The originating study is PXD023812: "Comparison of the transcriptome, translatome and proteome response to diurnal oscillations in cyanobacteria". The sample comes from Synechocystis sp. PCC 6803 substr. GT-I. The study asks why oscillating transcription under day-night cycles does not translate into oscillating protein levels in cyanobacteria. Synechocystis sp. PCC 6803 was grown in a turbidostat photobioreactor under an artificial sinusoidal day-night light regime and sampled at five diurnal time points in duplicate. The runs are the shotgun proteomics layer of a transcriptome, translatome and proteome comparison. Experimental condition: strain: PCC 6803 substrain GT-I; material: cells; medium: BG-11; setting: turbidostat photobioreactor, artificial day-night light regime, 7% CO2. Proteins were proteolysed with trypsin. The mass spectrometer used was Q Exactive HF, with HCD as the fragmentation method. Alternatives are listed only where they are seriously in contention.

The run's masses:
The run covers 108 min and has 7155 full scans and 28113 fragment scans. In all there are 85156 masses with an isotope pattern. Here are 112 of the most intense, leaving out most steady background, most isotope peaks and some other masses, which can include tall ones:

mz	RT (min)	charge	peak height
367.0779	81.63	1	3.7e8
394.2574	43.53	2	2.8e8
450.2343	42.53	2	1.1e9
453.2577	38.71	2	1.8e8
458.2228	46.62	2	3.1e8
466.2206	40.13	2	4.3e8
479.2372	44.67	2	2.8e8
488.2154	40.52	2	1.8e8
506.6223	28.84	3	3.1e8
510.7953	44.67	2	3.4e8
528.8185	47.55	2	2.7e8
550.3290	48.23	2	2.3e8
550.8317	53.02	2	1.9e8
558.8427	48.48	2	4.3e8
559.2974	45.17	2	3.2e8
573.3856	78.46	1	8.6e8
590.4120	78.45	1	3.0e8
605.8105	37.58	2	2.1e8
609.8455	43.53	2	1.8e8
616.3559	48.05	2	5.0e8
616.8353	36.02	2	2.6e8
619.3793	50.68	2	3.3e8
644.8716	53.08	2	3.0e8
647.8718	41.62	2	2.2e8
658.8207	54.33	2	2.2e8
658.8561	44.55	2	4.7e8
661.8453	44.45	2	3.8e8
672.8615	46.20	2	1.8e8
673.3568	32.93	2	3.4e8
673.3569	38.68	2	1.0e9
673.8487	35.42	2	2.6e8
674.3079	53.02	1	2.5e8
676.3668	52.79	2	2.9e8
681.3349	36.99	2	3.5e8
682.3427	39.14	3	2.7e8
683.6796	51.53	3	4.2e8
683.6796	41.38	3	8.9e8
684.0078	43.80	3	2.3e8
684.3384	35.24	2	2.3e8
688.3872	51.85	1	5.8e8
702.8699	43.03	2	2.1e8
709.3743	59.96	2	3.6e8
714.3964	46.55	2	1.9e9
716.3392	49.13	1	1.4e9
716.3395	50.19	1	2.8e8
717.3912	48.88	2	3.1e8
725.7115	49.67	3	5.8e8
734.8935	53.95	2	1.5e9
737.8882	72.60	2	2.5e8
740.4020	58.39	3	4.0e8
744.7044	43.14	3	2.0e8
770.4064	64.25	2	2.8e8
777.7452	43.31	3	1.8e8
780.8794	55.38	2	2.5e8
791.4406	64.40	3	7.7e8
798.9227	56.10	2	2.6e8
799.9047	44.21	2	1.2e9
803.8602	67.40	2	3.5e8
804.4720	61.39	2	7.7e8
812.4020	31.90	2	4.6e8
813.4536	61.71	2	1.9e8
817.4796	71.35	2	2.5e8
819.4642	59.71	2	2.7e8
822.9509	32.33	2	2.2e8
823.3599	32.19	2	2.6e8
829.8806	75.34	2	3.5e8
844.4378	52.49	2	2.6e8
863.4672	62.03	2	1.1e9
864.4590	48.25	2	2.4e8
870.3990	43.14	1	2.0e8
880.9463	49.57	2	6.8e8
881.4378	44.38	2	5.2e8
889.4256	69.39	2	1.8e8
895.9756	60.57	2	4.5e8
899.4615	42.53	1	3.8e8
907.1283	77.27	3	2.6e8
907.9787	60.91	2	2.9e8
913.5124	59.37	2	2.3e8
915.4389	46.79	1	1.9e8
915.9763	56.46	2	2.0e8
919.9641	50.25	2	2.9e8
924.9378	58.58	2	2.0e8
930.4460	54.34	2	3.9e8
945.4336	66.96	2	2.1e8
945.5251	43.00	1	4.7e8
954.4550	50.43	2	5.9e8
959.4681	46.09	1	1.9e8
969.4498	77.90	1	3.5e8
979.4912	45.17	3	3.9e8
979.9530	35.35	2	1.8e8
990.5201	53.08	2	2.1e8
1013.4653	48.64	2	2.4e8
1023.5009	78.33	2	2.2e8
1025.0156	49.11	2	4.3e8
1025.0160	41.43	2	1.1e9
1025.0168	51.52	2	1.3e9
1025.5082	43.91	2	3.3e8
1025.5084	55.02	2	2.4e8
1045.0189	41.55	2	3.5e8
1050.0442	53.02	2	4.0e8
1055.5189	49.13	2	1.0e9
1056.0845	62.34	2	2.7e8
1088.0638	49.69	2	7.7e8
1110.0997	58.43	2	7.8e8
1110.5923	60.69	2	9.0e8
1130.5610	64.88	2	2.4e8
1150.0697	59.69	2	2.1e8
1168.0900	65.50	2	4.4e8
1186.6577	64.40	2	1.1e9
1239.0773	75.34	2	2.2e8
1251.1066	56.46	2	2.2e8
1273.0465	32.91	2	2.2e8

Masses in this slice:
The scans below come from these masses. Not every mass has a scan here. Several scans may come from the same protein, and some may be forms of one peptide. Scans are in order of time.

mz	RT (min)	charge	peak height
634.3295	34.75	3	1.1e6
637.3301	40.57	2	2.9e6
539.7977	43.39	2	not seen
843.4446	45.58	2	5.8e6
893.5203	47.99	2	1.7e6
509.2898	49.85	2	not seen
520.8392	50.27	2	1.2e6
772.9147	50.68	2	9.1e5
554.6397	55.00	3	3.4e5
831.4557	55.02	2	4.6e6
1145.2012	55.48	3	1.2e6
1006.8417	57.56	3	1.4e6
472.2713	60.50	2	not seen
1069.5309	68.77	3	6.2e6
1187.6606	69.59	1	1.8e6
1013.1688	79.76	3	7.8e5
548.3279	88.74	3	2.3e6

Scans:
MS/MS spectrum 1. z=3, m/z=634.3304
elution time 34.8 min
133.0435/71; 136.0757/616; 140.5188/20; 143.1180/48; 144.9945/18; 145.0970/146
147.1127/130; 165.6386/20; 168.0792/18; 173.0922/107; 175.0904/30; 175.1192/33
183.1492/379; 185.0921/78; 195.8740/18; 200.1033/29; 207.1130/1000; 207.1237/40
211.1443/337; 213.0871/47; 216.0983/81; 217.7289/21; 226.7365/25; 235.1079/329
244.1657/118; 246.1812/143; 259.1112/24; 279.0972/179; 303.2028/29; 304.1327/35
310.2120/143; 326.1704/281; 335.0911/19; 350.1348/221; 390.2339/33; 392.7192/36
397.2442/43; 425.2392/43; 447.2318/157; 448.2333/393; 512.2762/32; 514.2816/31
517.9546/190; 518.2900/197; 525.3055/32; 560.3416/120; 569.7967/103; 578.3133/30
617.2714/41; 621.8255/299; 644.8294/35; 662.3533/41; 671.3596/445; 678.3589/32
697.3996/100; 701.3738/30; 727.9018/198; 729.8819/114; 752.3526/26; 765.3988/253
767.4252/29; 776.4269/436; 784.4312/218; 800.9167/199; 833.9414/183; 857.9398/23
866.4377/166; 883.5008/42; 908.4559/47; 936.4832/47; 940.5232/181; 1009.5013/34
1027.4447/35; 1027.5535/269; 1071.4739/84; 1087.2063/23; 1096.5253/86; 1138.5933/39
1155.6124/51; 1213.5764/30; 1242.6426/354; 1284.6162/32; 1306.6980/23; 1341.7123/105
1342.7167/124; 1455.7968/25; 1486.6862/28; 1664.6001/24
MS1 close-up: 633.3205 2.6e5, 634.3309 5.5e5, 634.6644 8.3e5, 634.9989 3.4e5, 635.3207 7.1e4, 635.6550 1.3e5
Peaks accounted for:
ion	m/z
y1 +K	147.1127
y2 +V	246.1812
y3 +G	303.2028
y4 +S	390.2339
y6 +GL	560.3416
y7 +H	697.3996
y8 +S	784.4312
y8 2+	392.7192
y9 +V	883.5008
y10 +G	940.5232
y11 +S	1027.5535
y11 2+	514.2816
y12 +Q	1155.6124
y12 2+	578.3133
y13 +S	1242.6426
y13 2+	621.8255
y14 +V	1341.7123
y14 2+	671.3596
y15 2+ +I	727.9018
y16 2+ +P	776.4269
y16 3+	517.9546
y17 2+ +D	833.9414
b2 +AY	235.1079
b3 +D	350.1348
y12-NH3	1138.5933
y12-NH3 2+	569.7967
y14-H2O 2+	662.3533
y16-H2O 2+	767.4252
a2	207.1130
internal PI-CO	183.1492
internal DP-CO	185.0921
internal PI	211.1443
internal DP	213.0871
internal SQ	216.0983
internal YD	279.0972
internal PIV	310.2120
internal DPI	326.1704
internal PIVS	397.2442
internal DPIV	425.2392
internal PIVSQ	525.3055
immonium Y	136.0757
y16 3+ isotope	518.2900
y14 isotope	1342.7167
Likeliest peptide: AYDPIVSQSGVSHGLSGVK
How sure: 99%
Protein: UDP-glucose 6-dehydrogenase (slr1299, P72834)

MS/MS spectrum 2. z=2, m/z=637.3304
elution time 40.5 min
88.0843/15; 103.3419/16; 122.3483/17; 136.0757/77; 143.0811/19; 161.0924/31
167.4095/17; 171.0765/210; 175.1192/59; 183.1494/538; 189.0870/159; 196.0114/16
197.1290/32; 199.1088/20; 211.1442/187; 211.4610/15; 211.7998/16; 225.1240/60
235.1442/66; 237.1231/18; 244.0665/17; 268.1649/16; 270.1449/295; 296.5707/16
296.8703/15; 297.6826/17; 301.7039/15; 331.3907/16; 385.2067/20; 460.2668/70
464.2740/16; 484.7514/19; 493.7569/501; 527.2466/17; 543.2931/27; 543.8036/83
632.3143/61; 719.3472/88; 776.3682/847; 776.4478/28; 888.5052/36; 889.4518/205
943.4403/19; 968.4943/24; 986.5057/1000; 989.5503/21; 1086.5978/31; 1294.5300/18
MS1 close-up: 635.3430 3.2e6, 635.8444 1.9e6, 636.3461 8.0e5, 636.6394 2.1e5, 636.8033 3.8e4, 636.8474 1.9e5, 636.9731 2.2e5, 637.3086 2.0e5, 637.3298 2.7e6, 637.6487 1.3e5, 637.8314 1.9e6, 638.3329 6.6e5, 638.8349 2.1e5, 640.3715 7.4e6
Peaks accounted for:
ion	m/z
y1 +R	175.1192
y3 +WV	460.2668
y5 +GD	632.3143
y6 +S	719.3472
y7 +G	776.3682
y8 +I	889.4518
y9 +P	986.5057
y9 2+	493.7569
y10 2+ +V	543.2931
b2 +ST	189.0870
b4 +VP	385.2067
y9-H2O	968.4943
y9-H2O 2+	484.7514
b2-H2O	171.0765
b3-H2O	270.1449
a2	161.0924
internal PI-CO	183.1494
internal VP	197.1290
internal PI	211.1442
internal PIG	268.1649
internal PIGSGD	527.2466
Likeliest peptide: STVPIGSGDWVR
How sure: 99%
Protein: UDP-glucose 6-dehydrogenase (slr1299, P72834)

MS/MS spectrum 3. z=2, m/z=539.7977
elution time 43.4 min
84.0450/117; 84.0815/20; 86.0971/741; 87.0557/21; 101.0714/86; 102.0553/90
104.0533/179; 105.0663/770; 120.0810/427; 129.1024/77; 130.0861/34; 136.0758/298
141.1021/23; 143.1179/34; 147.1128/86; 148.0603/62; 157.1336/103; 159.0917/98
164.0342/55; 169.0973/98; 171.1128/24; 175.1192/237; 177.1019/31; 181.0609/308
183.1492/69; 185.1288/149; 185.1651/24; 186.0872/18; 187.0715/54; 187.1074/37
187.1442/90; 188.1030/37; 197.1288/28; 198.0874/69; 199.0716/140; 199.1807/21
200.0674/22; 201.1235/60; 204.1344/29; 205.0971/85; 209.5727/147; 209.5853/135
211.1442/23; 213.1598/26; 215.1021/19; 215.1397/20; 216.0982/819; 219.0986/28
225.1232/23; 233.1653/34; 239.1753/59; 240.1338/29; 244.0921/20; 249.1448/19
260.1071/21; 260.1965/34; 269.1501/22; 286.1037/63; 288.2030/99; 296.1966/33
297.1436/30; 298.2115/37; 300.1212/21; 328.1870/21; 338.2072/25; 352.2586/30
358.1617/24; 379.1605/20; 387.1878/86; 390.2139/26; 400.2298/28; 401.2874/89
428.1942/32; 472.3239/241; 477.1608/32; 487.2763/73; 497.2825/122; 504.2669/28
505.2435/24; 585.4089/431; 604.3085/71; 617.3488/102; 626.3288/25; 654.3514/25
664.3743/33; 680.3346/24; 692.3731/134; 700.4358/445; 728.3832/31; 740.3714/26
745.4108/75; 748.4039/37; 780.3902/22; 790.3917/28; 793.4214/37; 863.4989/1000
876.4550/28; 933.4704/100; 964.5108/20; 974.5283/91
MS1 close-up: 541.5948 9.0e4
Peaks accounted for:
ion	m/z
y1 +R	175.1192
y2 +I	288.2030
y3 +L	401.2874
y4 +A	472.3239
y5 +L	585.4089
y6 +D	700.4358
y7 +Y	863.4989
b2 +SQ	216.0982
b3 +Y	379.1605
y8-NH3	974.5283
y8-H2O 2+	487.2763
b2-H2O	198.0874
b2-NH3	199.0716
b4-NH3	477.1608
a2	188.1030
internal LA-CO	157.1336
internal LA	185.1288
internal LAL	298.2115
immonium Q-NH3	84.0450
immonium L/I	86.0971
immonium Q	101.0714
immonium Y	136.0758
Likeliest peptide: SQYDLALIR
How sure: 99%
Protein: Ribosomal RNA small subunit methyltransferase G (rsmG, Q55787)
Looks chimeric with: FGMQIDELK (2+, m/z 540.77): y1 147.1128, b2 205.0971, y2 260.1965, y4 504.2669, y5 617.3488, y6 745.4108, y7 876.4550, y8 933.4704

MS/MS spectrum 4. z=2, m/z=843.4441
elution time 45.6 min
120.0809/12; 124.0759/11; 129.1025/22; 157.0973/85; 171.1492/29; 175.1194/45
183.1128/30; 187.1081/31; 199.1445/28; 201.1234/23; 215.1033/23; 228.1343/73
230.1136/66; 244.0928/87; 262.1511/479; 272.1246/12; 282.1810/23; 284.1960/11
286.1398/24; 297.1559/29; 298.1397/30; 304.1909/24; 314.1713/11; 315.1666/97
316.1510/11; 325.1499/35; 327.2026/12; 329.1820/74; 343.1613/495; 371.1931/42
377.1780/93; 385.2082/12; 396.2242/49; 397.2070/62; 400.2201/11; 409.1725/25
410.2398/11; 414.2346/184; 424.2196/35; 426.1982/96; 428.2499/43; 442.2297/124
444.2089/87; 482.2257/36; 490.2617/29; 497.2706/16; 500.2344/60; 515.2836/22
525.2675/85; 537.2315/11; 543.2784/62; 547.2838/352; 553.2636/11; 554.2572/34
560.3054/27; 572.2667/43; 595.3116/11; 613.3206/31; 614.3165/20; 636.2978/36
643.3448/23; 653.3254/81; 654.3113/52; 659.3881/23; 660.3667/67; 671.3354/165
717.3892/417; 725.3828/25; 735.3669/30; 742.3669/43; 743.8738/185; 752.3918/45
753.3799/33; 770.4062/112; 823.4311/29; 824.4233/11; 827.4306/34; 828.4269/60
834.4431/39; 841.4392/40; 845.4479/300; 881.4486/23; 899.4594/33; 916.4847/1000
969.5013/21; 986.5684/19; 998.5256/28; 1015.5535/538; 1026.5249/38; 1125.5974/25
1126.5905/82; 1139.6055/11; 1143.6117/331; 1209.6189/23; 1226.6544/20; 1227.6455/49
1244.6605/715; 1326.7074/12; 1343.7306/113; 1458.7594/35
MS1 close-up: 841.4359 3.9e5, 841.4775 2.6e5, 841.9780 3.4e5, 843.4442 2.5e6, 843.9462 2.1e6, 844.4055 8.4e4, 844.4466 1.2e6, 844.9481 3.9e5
Peaks accounted for:
ion	m/z
y1 +R	175.1194
y2 +S	262.1511
y3 +D	377.1780
y4 +L	490.2617
y5 +G	547.2838
y6 +I	660.3667
y7 +G	717.3892
y8 +Q	845.4479
y9 +A	916.4847
y10 +V	1015.5535
y11 +Q	1143.6117
y12 +T	1244.6605
y13 +V	1343.7306
y14 +D	1458.7594
b2 +VG	157.0973
b3 +A	228.1343
b4 +D	343.1613
b5 +V	442.2297
b6 +T	543.2784
b7 +Q	671.3354
b8 +V	770.4062
b9 +A	841.4392
b10 +Q	969.5013
b11 +G	1026.5249
b12 +I	1139.6055
y6-NH3	643.3448
y8-H2O	827.4306
y8-NH3	828.4269
y9-NH3	899.4594
y10-NH3	998.5256
y11-H2O	1125.5974
y11-NH3	1126.5905
y12-H2O	1226.6544
y12-NH3 2+	614.3165
y13-NH3	1326.7074
b4-H2O	325.1499
b5-H2O	424.2196
b6-H2O	525.2675
b7-H2O	653.3254
b7-NH3	654.3113
b8-H2O	752.3918
b8-NH3	753.3799
b9-H2O	823.4311
b9-NH3	824.4233
a2	129.1025
a4	315.1666
a5	414.2346
a6	515.2836
prec-H2O 2+	834.4431
internal VT-H2O	183.1128
internal DV-CO	187.1081
internal VT	201.1234
internal DV	215.1033
internal TQ	230.1136
internal GAD	244.0928
internal IGL	284.1960
internal ADV	286.1398
internal DVT-H2O	298.1397
internal DVT	316.1510
internal VTQ	329.1820
internal TQVA	400.2201
internal VTQV	428.2499
internal DVTQ	444.2089
Likeliest peptide: VGADVTQVAQGIGLDSR
How sure: 99%
Protein: UDP-glucose 6-dehydrogenase (slr1299, P72834)

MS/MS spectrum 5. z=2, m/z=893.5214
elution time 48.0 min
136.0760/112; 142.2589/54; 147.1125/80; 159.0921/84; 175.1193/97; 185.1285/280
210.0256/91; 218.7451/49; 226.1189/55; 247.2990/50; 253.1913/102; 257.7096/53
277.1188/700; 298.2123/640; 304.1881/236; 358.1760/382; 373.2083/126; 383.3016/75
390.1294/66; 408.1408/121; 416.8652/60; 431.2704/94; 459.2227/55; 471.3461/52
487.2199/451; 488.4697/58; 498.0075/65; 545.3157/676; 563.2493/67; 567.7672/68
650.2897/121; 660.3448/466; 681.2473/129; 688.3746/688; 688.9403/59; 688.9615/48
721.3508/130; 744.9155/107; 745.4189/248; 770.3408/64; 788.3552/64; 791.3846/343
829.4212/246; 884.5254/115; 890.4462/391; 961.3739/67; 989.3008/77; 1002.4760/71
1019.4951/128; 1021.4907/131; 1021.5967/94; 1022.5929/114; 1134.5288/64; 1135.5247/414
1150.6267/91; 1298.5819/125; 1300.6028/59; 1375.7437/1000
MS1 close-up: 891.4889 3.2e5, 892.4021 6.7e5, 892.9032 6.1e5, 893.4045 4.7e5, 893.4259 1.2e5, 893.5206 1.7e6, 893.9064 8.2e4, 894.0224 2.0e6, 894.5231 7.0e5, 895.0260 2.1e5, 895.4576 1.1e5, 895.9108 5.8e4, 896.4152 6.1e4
Peaks accounted for:
ion	m/z
y1 +R	175.1193
y8	884.5254
y9 +H	1021.5967
y10 +E	1150.6267
y12 +PQ	1375.7437
y12 2+	688.3746
y13 2+ +L	744.9155
b2 +LA	185.1285
b3 +L	298.2123
y9 isotope	1022.5929
Likeliest peptide: LALLPQEHLQALGNLR
How sure: 90%
Protein: Uncharacterized protein sll1526 (sll1526, P74360)

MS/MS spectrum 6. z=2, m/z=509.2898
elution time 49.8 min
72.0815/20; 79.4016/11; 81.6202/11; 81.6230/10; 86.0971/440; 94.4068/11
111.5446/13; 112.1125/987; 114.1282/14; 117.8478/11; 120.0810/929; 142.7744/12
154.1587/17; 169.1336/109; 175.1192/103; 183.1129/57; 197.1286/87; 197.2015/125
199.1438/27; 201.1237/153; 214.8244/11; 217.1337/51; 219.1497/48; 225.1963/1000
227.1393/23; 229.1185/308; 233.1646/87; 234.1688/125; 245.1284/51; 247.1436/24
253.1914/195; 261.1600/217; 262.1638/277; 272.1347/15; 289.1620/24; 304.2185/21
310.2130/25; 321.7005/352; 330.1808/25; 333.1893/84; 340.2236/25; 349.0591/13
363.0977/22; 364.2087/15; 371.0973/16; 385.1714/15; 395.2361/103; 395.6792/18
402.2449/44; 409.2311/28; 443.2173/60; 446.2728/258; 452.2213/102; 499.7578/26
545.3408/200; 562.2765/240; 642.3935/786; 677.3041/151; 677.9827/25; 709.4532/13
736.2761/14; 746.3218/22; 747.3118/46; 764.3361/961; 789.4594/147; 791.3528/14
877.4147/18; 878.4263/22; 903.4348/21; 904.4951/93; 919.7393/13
Peaks accounted for:
ion	m/z
y1 +R	175.1192
y3 +AS	333.1893
y4 +L	446.2728
y5 +V	545.3408
y6 +P	642.3935
y6 2+	321.7005
y7 +F	789.4594
y7 2+	395.2361
y8 +D	904.4951
b2 +LD	229.1185
a2	201.1237
internal PV-CO	169.1336
internal PV	197.1286
internal FP-CO	217.1337
internal FP	245.1284
internal PVL	310.2130
immonium V	72.0815
immonium L/I	86.0971
immonium F	120.0810
Likeliest peptide: LDFPVLASR
How sure: 99%
Protein: UDP-glucose 6-dehydrogenase (slr1299, P72834)

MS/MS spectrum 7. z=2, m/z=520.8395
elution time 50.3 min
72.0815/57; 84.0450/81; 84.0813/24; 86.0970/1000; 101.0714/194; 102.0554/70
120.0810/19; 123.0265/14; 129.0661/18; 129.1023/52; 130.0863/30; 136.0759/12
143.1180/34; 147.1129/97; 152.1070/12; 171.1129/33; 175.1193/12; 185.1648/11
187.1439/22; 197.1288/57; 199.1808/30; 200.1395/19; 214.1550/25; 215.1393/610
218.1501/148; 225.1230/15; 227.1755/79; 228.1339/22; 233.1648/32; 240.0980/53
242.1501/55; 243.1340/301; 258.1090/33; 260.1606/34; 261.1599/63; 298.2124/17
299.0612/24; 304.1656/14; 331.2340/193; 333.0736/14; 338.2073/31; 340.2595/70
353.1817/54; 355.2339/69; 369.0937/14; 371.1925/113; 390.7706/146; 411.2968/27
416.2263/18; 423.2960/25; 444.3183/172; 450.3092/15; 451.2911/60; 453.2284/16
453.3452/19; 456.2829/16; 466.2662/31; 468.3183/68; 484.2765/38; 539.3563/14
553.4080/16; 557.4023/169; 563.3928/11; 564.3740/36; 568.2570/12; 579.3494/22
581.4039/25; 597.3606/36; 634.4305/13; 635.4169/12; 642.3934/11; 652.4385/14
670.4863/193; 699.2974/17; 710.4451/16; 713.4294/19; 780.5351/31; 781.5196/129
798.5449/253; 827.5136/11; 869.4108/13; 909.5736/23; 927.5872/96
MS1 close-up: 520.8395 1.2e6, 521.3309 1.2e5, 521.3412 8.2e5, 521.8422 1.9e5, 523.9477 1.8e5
Peaks accounted for:
ion	m/z
y1 +K	147.1129
y2 +A	218.1501
y3 +L	331.2340
y4 +L	444.3183
y5 +L	557.4023
y6 +L	670.4863
y7 +Q	798.5449
y8 +E	927.5872
b2 +LE	243.1340
b3 +Q	371.1925
b4 +L	484.2765
b5 +L	597.3606
b6 +L	710.4451
y1-H2O	129.1023
y1-NH3	130.0863
y2-H2O	200.1395
y7-NH3	781.5196
y8-H2O	909.5736
b2-H2O	225.1230
b3-H2O	353.1817
b4-H2O	466.2662
b5-H2O	579.3494
a2	215.1393
a4	456.2829
internal LL-CO	199.1808
internal QL-CO	214.1550
internal LL	227.1755
internal EQ-H2O	240.0980
internal QL	242.1501
internal EQ	258.1090
internal LLA	298.2124
internal LLL	340.2595
internal QLL	355.2339
internal LLLA	411.2968
internal LLLL	453.3452
internal QLLL	468.3183
immonium E-H2O	84.0450
immonium K-NH3	84.0813
immonium L/I	86.0970
immonium Q	101.0714
immonium E	102.0554
Likeliest peptide: LEQLLLLAK
How sure: 99%
Protein: Uncharacterized protein sll1526 (sll1526, P74360)

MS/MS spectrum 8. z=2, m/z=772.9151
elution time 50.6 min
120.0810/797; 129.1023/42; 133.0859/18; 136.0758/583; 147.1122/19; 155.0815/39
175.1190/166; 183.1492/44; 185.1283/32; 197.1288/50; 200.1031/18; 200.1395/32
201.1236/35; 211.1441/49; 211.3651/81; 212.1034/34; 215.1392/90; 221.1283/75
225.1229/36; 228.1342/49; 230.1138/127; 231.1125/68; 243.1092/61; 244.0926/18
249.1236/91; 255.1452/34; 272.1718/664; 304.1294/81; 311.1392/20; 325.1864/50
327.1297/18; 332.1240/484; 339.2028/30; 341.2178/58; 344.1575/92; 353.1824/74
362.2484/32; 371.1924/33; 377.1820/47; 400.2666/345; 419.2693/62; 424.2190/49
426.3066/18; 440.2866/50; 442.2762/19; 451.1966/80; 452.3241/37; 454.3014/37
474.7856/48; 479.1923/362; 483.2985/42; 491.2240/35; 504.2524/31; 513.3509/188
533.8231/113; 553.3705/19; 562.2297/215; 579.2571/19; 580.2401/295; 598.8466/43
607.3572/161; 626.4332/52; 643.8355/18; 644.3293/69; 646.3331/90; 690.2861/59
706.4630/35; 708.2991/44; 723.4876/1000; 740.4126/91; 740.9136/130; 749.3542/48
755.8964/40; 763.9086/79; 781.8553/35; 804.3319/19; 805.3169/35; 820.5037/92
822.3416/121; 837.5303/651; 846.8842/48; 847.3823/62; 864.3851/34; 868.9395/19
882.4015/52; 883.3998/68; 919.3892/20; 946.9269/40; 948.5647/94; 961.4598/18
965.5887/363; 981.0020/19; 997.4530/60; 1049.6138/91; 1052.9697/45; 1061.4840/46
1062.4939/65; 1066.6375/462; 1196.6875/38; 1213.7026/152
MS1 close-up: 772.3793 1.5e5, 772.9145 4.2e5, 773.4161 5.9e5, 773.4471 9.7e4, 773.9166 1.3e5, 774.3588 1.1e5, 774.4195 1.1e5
Peaks accounted for:
ion	m/z
y1 +R	175.1190
y2 +P	272.1718
y3 +K	400.2666
y4 +L	513.3509
y5 +I	626.4332
y6 +P	723.4876
y6 2+	362.2484
y7 +N	837.5303
y7 2+	419.2693
y8 +Q	965.5887
y8 2+	483.2985
y9 +T	1066.6375
y9 2+	533.8231
y10 +F	1213.7026
y10 2+	607.3572
b3 +AN[Ammonia-loss]Y	332.1240
b4 +F	479.1923
b5 +T	580.2401
b6 +Q	708.2991
b7 +N	822.3416
b8 +P	919.3892
y2-NH3	255.1452
y6-NH3	706.4630
y7-NH3	820.5037
y8-NH3	948.5647
y8-NH3 2+	474.7856
y9-NH3	1049.6138
y10-NH3	1196.6875
y10-NH3 2+	598.8466
b5-H2O	562.2297
b6-H2O	690.2861
b7-H2O	804.3319
b7-NH3	805.3169
a3	304.1294
a4	451.1966
prec-H2O 2+	763.9086
internal PI-CO	183.1492
internal PI	211.1441
internal NP	212.1034
internal FT-CO	221.1283
internal TQ	230.1138
internal FT-H2O	231.1125
internal QN	243.1092
internal FT	249.1236
internal YF	311.1392
internal NPI	325.1864
internal TQN	344.1575
internal FTQ	377.1820
internal PILK	452.3241
internal FTQN	491.2240
immonium F	120.0810
immonium Y	136.0758
Likeliest peptide: AN[Ammonia-loss]YFTQNPILKPR
How sure: 70%
Protein: Uncharacterized protein sll1526 (sll1526, P74360), if the peptide is right

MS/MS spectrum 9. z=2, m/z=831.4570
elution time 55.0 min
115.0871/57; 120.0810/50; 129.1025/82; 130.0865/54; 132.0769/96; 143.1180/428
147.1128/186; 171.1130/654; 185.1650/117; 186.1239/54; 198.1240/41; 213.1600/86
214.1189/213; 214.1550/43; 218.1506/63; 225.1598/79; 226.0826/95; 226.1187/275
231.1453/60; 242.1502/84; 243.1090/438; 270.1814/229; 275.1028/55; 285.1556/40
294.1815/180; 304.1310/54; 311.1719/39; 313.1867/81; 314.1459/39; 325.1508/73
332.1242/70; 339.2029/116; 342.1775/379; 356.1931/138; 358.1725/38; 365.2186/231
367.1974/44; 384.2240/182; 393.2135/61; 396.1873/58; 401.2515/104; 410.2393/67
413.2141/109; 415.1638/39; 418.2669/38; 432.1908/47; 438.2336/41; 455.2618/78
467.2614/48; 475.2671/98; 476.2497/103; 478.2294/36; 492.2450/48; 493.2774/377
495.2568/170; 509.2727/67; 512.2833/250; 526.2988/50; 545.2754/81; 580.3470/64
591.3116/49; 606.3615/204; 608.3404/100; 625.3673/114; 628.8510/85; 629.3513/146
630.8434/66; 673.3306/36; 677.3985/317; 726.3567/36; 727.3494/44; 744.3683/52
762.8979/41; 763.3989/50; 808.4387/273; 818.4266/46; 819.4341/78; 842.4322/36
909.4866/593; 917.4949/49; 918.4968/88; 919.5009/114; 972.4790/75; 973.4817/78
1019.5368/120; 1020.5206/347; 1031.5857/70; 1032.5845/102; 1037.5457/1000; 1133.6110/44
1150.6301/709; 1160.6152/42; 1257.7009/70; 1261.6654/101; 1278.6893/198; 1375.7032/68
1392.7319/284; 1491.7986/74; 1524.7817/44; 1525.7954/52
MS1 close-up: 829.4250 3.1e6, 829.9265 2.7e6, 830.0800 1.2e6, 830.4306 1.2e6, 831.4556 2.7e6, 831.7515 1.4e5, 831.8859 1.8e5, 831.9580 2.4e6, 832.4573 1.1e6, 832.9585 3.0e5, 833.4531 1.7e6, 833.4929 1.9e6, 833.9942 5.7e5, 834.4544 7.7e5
Peaks accounted for:
ion	m/z
y1 +K	147.1128
y2 +F	294.1815
y3 +A	365.2186
y4 +Q	493.2774
y5 +I	606.3615
y6 +A	677.3985
y7 +M	808.4387
y8 +T	909.4866
y9 +Q	1037.5457
y10 +I	1150.6301
y11 +Q	1278.6893
y12 +N	1392.7319
y13 +V	1491.7986
b2 +AV	171.1130
b3 +V	270.1814
b4 +N	384.2240
b5 +Q	512.2833
b6 +I	625.3673
y1-H2O	129.1025
y1-NH3	130.0865
y4-H2O	475.2671
y4-NH3	476.2497
y9-H2O	1019.5368
y9-NH3	1020.5206
y10-NH3	1133.6110
y11-NH3	1261.6654
y11-H2O 2+	630.8434
y12-NH3	1375.7032
b4-NH3	367.1974
b5-NH3	495.2568
b6-NH3	608.3404
a2	143.1180
internal VN-CO	186.1239
internal VN	214.1189
internal QI-CO	214.1550
internal QI	242.1502
internal NQ	243.1090
internal TMA	304.1310
internal VVN	313.1867
internal VNQ	342.1775
internal NQI	356.1931
internal QTMA	432.1908
internal VNQI	455.2618
immonium F	120.0810
Likeliest peptide: AVVNQIQTMAIQAFK
How sure: 99%
Protein: D-alanine--D-alanine ligase (ddl, P73632)

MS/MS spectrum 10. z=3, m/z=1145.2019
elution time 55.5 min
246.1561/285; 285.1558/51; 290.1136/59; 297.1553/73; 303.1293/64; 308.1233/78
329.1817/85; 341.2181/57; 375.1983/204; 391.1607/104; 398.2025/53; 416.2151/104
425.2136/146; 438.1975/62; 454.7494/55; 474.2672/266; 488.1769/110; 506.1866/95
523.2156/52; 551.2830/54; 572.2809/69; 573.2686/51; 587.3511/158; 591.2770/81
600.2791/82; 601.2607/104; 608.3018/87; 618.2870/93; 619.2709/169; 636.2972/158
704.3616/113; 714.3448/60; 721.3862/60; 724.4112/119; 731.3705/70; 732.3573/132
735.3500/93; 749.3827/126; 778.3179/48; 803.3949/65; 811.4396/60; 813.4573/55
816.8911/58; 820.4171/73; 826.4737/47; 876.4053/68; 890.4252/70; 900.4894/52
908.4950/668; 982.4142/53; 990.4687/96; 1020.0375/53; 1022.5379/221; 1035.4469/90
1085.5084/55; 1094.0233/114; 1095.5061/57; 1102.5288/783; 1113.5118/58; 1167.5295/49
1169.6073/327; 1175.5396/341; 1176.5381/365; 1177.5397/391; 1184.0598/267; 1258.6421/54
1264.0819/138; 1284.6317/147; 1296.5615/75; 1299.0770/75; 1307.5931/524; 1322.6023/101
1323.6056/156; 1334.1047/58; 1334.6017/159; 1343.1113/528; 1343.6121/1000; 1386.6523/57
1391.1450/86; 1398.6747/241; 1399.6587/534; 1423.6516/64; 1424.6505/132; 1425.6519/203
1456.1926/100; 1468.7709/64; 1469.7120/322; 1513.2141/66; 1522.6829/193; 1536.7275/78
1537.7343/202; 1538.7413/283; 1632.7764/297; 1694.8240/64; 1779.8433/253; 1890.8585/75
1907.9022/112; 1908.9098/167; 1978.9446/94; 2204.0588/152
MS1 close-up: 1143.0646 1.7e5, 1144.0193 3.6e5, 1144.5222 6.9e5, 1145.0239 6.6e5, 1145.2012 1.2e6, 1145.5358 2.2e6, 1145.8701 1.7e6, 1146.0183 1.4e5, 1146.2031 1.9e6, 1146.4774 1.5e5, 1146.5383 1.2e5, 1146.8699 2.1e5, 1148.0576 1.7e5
Peaks accounted for:
ion	m/z
y2 +AR	246.1561
y3 +E	375.1983
y4 +V	474.2672
y5 +I	587.3511
y6 +H	724.4112
y7 +S	811.4396
y8 +P	908.4950
y8 2+	454.7494
y9 +N	1022.5379
y10 +F	1169.6073
y11 +D	1284.6317
y12 +N	1398.6747
y13 +A	1469.7120
y14 +Y	1632.7764
y14 2+	816.8911
y15 +F	1779.8433
y15 2+	890.4252
y16 +Q	1907.9022
y17 +A	1978.9446
y19 +PQ	2204.0588
y19 2+	1102.5288
y20 2+ +Y	1184.0598
y21 2+ +C[Carbamidomethyl]	1264.0819
y22 2+ +S	1307.5931
y23 2+ +A	1343.1113
y24 2+ +L	1399.6587
y25 2+ +L	1456.1926
y26 2+ +N	1513.2141
b3 +GYS	308.1233
b5 +TN	523.2156
b6 +L	636.2972
b7 +L	749.3827
b8 +A	820.4171
y19-NH3 2+	1094.0233
y20-NH3 2+	1175.5396
y22-NH3 2+	1299.0770
y23-H2O 2+	1334.1047
y23-NH3 2+	1334.6017
y24-NH3 2+	1391.1450
b3-H2O	290.1136
b4-H2O	391.1607
b5-NH3	506.1866
b6-H2O	618.2870
b6-NH3	619.2709
b7-H2O	731.3705
b7-NH3	732.3573
b8-NH3	803.3949
a6	608.3018
a7	721.3862
internal PQA	297.1553
internal STN	303.1293
internal TNL	329.1817
internal NLL	341.2181
internal STNL	416.2151
internal PQAQ	425.2136
internal PQAQF	572.2809
internal PQAQFY	735.3500
y23 2+ isotope	1343.6121
y16 isotope	1908.9098
Likeliest peptide: GYSTNLLASC[Carbamidomethyl]YPQAQFYANDFNPSHIVEAR
How sure: 99%
Protein: Uncharacterized protein sll1526 (sll1526, P74360)
Looks chimeric with: AM[Oxidation]FNDGVLTFPAMNVNDADTK (2+, m/z 1144.02): y8 876.4053, y12 1322.6023, y13 1423.6516, y14 1536.7275

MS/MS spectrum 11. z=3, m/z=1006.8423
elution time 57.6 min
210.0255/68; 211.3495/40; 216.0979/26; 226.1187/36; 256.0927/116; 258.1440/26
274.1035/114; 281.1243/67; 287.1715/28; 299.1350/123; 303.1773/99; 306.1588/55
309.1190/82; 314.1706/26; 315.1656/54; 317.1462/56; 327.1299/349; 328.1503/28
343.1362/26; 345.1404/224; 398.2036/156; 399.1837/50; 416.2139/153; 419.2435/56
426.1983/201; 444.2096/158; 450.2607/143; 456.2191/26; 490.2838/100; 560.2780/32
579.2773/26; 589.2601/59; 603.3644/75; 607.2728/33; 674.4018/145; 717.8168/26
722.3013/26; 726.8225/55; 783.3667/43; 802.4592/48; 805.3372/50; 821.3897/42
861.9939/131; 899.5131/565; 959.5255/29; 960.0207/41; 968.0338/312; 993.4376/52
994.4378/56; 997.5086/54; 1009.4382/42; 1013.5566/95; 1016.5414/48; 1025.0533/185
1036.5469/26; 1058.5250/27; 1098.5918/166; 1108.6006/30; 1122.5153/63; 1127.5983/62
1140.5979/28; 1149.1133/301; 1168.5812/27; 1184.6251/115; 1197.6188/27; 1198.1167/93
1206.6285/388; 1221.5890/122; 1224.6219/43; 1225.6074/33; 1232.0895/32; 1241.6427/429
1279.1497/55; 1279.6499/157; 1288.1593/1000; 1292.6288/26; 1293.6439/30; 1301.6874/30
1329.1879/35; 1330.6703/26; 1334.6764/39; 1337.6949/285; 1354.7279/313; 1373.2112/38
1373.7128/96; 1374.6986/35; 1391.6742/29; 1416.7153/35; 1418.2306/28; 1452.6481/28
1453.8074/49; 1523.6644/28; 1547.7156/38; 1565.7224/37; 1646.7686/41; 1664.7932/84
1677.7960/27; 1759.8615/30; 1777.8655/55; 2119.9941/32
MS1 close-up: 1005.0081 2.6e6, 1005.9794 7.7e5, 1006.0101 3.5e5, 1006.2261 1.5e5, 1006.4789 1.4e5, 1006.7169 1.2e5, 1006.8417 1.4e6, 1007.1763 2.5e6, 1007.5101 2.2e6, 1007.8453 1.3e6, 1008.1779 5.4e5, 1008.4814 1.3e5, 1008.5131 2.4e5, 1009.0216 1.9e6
Peaks accounted for:
ion	m/z
y2 +MR	306.1588
y3 +L	419.2435
y4 +A	490.2838
y5 +L	603.3644
y6 +A	674.4018
y7 +Q	802.4592
y8 +P	899.5131
y8 2+	450.2607
y9 +N	1013.5566
y10 +N	1127.5983
y11 +G	1184.6251
y12 +G	1241.6427
y13 +L	1354.7279
y14 +V	1453.8074
y16 2+ +RI	861.9939
y18 2+ +PD	968.0338
y19 2+ +N	1025.0533
y20 2+ +F	1098.5918
y21 2+ +T	1149.1133
y22 2+ +D	1206.6285
y23 2+ +Y	1288.1593
y24 2+ +V	1337.6949
y25 2+ +A	1373.2112
y26 2+ +S	1416.7153
b3 +EGS	274.1035
b4 +A	345.1404
b5 +V	444.2096
b6 +Y	607.2728
b7 +D	722.3013
b13	1452.6481
b13 2+	726.8225
b14 +I	1565.7224
b14 2+	783.3667
b15 +V	1664.7932
b16 +L	1777.8655
b20	2119.9941
y12-NH3	1224.6219
y18-NH3 2+	959.5255
y19-NH3 2+	1016.5414
y21-NH3 2+	1140.5979
y22-H2O 2+	1197.6188
y22-NH3 2+	1198.1167
y23-H2O 2+	1279.1497
y23-NH3 2+	1279.6499
y24-NH3 2+	1329.1879
b3-H2O	256.0927
b4-H2O	327.1299
b5-H2O	426.1983
b6-H2O	589.2601
b8-H2O	805.3372
b13-H2O 2+	717.8168
b14-H2O	1547.7156
b15-H2O	1646.7686
b16-H2O	1759.8615
a4	317.1462
a5	416.2139
a6	579.2773
internal GSA	216.0979
internal PQ	226.1187
internal SAV	258.1440
internal GSAV	315.1656
internal GGNN	343.1362
y18-NH3 2+ isotope	960.0207
y25 2+ isotope	1373.7128
Likeliest peptide: EGSAVYDTFNPDRIVLGGNNPQALALMR
How sure: 99%
Protein: UDP-glucose 6-dehydrogenase (slr1299, P72834)

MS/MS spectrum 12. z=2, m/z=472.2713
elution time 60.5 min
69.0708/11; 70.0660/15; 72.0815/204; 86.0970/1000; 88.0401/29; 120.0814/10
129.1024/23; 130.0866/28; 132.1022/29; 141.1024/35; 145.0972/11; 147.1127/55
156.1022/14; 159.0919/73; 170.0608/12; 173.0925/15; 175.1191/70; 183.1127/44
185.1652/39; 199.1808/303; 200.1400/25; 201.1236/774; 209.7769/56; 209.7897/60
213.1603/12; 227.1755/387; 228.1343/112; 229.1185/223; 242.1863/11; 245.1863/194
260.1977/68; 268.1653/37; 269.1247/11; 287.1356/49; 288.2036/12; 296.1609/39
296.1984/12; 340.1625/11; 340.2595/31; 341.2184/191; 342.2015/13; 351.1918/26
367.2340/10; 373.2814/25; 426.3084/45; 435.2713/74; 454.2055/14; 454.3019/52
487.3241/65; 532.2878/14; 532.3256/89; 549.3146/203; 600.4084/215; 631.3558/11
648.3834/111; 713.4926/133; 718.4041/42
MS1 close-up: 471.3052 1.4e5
Peaks accounted for:
ion	m/z
y1 +R	175.1191
y2 +I	288.2036
y3 +F	435.2713
y4 +N	549.3146
y5 +V	648.3834
b3 +[Gln->pyro-Glu]-QAI	296.1609
y4-NH3	532.2878
y5-NH3	631.3558
a3	268.1653
immonium V	72.0815
immonium L/I	86.0970
immonium F	120.0814
Likeliest peptide: [Gln->pyro-Glu]-QAIVNFIR
How sure: 99%
Protein: Uncharacterized protein sll1526 (sll1526, P74360)

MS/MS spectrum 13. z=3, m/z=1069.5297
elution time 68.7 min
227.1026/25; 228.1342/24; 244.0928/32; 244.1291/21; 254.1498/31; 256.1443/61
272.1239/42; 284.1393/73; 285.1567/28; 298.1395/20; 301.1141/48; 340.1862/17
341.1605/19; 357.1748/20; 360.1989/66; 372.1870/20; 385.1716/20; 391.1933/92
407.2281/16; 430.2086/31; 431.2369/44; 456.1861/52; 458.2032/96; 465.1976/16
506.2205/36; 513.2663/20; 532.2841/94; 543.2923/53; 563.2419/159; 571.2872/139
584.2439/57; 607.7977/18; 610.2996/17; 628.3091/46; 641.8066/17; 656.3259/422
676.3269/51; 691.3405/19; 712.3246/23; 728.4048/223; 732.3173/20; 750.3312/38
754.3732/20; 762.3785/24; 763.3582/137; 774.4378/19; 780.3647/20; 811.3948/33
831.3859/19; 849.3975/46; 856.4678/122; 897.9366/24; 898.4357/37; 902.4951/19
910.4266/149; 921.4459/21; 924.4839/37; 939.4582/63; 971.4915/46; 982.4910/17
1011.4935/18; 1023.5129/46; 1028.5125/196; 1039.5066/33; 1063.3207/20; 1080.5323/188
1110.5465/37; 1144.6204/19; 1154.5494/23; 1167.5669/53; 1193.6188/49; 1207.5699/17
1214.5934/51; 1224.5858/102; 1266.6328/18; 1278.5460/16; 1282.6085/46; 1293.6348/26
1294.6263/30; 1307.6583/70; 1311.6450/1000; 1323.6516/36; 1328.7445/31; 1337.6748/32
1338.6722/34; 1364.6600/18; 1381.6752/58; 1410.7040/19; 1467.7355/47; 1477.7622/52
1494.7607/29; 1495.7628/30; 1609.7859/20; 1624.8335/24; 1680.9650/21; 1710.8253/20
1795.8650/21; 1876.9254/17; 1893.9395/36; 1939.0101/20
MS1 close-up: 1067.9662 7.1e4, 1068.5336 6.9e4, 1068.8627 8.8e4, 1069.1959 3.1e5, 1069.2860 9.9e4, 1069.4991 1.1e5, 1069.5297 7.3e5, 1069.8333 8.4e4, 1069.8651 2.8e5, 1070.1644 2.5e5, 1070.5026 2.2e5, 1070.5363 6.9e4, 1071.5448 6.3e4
Peaks accounted for:
ion	m/z
y3 +GQR	360.1989
y4 +A	431.2369
y5 +T	532.2841
y7 +PV	728.4048
y8 +Q	856.4678
y9 +D	971.4915
y10 +G	1028.5125
y11 +W	1214.5934
y11 2+	607.7977
y12 +P	1311.6450
y12 2+	656.3259
y13 +V	1410.7040
y14 +G	1467.7355
y16 +DQ	1710.8253
b3 +N[Deamidated]GV	272.1239
b4 +W	458.2032
b5 +L	571.2872
b6 +G	628.3091
b9 +PDV	939.4582
b11 +SQ	1154.5494
b12 +Q	1282.6085
b13 +V	1381.6752
b14 +L	1494.7607
b15 +D	1609.7859
b18 +QGV	1893.9395
y10-NH3	1011.4935
y12-H2O	1293.6348
y12-NH3	1294.6263
b6-H2O	610.2996
b9-H2O	921.4459
b13-NH3	1364.6600
a3	244.1291
a4	430.2086
a5	543.2923
internal QV	228.1342
internal DQ	244.0928
internal GVP	254.1498
internal PW-CO	256.1443
internal PW	284.1393
internal QGV	285.1567
internal DQG	301.1141
internal PWG	341.1605
internal LDQ	357.1748
internal PWGD	456.1861
internal PWGDQ	584.2439
b14 isotope	1495.7628
Likeliest peptide: N[Deamidated]GVWLGPDVSQQVLDQGVPWGDQPVTAGQR selected as M+2
How sure: 90%
Protein: D-alanine--D-alanine ligase (ddl, P73632)

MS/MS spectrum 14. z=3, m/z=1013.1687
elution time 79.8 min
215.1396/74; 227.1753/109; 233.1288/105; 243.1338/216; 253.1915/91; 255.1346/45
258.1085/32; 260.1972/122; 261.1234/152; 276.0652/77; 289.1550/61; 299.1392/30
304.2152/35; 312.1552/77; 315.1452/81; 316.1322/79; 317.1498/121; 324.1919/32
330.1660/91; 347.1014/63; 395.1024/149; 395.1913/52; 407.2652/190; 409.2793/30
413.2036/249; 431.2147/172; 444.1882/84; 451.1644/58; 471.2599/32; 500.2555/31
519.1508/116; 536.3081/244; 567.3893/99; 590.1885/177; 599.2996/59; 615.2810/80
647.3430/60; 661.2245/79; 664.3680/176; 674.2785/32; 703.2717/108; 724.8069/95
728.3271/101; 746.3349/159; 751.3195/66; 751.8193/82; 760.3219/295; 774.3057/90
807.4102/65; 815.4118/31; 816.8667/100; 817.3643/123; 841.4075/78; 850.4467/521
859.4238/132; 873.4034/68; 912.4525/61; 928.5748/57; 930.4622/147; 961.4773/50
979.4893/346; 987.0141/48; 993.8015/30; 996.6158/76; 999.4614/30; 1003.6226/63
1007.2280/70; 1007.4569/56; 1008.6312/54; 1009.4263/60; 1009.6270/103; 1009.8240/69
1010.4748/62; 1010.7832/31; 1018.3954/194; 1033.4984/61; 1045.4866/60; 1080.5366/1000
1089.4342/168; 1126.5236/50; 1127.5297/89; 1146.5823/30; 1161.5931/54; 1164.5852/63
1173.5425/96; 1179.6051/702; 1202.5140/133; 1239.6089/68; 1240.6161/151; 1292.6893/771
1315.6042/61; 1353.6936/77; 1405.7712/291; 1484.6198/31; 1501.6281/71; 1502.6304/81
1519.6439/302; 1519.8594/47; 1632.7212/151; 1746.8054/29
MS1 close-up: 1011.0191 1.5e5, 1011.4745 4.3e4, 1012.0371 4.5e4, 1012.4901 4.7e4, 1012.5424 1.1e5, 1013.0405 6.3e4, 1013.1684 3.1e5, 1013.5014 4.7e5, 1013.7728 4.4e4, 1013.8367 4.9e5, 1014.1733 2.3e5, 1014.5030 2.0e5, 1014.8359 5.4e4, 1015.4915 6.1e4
Peaks accounted for:
ion	m/z
y2 +LK	260.1972
y3 +F	407.2652
y4 +E	536.3081
y5 +Q	664.3680
y6 +W	850.4467
y7 +E	979.4893
y8 +T	1080.5366
y9 +V	1179.6051
y10 +L	1292.6893
y11 +I	1405.7712
y19 2+	1146.5823
b2 +IE	243.1338
b3 +S	330.1660
b4 +T	431.2147
b6 +PA	599.2996
b7 +M[Oxidation]	746.3349
b8 +L	859.4238
b9 +A	930.4622
b10 +D	1045.4866
b11 +Q	1173.5425
b14 +C[Carbamidomethyl]DA	1519.6439
b15 +L	1632.7212
y5-NH3	647.3430
y7-H2O	961.4773
y9-H2O	1161.5931
b3-H2O	312.1552
b4-H2O	413.2036
b7-H2O	728.3271
b8-H2O	841.4075
b9-H2O	912.4525
b14-H2O	1501.6281
a2	215.1396
internal LI	227.1753
internal QE	258.1085
internal C[Carbamidomethyl]D	276.0652
internal WQ	315.1452
internal EW	316.1322
internal C[Carbamidomethyl]DA	347.1014
internal EWQ	444.1882
internal PAM[Oxidation]LA	500.2555
internal DQC[Carbamidomethyl]D	519.1508
internal PAM[Oxidation]LAD	615.2810
b14-H2O isotope	1502.6304
Likeliest peptide: IESTPAM[Oxidation]LADQC[Carbamidomethyl]DALILVTEWQEFLK
How sure: 99%
Protein: UDP-glucose 6-dehydrogenase (slr1299, P72834)

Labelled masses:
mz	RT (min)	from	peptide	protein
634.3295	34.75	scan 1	AYDPIVSQSGVSHGLSGVK	UDP-glucose 6-dehydrogenase (P72834)
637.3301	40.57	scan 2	STVPIGSGDWVR	UDP-glucose 6-dehydrogenase (P72834)
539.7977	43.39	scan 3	SQYDLALIR	rsmG
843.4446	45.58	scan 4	VGADVTQVAQGIGLDSR	UDP-glucose 6-dehydrogenase (P72834)
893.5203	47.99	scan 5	LALLPQEHLQALGNLR	sll1526
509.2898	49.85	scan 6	LDFPVLASR	UDP-glucose 6-dehydrogenase (P72834)
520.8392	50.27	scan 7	LEQLLLLAK	sll1526
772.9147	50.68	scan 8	AN[Ammonia-loss]YFTQNPILKPR (uncertain)	sll1526, if the peptide is right
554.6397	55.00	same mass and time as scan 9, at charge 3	AVVNQIQTMAIQAFK	ddl
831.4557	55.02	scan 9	AVVNQIQTMAIQAFK	ddl
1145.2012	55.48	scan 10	GYSTNLLASC[Carbamidomethyl]YPQAQFYANDFNPSHIVEAR	sll1526
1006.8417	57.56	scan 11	EGSAVYDTFNPDRIVLGGNNPQALALMR	UDP-glucose 6-dehydrogenase (P72834)
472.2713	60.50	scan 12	[Gln->pyro-Glu]-QAIVNFIR	sll1526
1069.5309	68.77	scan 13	N[Deamidated]GVWLGPDVSQQVLDQGVPWGDQPVTAGQR selected as M+2	ddl
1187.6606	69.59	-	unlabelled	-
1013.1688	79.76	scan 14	IESTPAM[Oxidation]LADQC[Carbamidomethyl]DALILVTEWQEFLK	UDP-glucose 6-dehydrogenase (P72834)
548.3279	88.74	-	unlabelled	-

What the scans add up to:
- Scans 1, 2, 4, 6, 11 and 14: 6 peptides of UDP-glucose 6-dehydrogenase (slr1299, P72834). These scans cover residues 121-132, 165-192, 250-266 and 369-422 of its 453 residues.
- Scans 5, 7, 10 and 12: 4 peptides of Uncharacterized protein sll1526 (sll1526, P74360). These scans cover residues 54-83, 130-137, 302-317 and 439-447 of its 506 residues. Scan 8 may belong here too.
- Scans 9 and 13: 2 peptides of D-alanine--D-alanine ligase (ddl, P73632). These scans cover residues 47-76 and 270-284 of its 354 residues.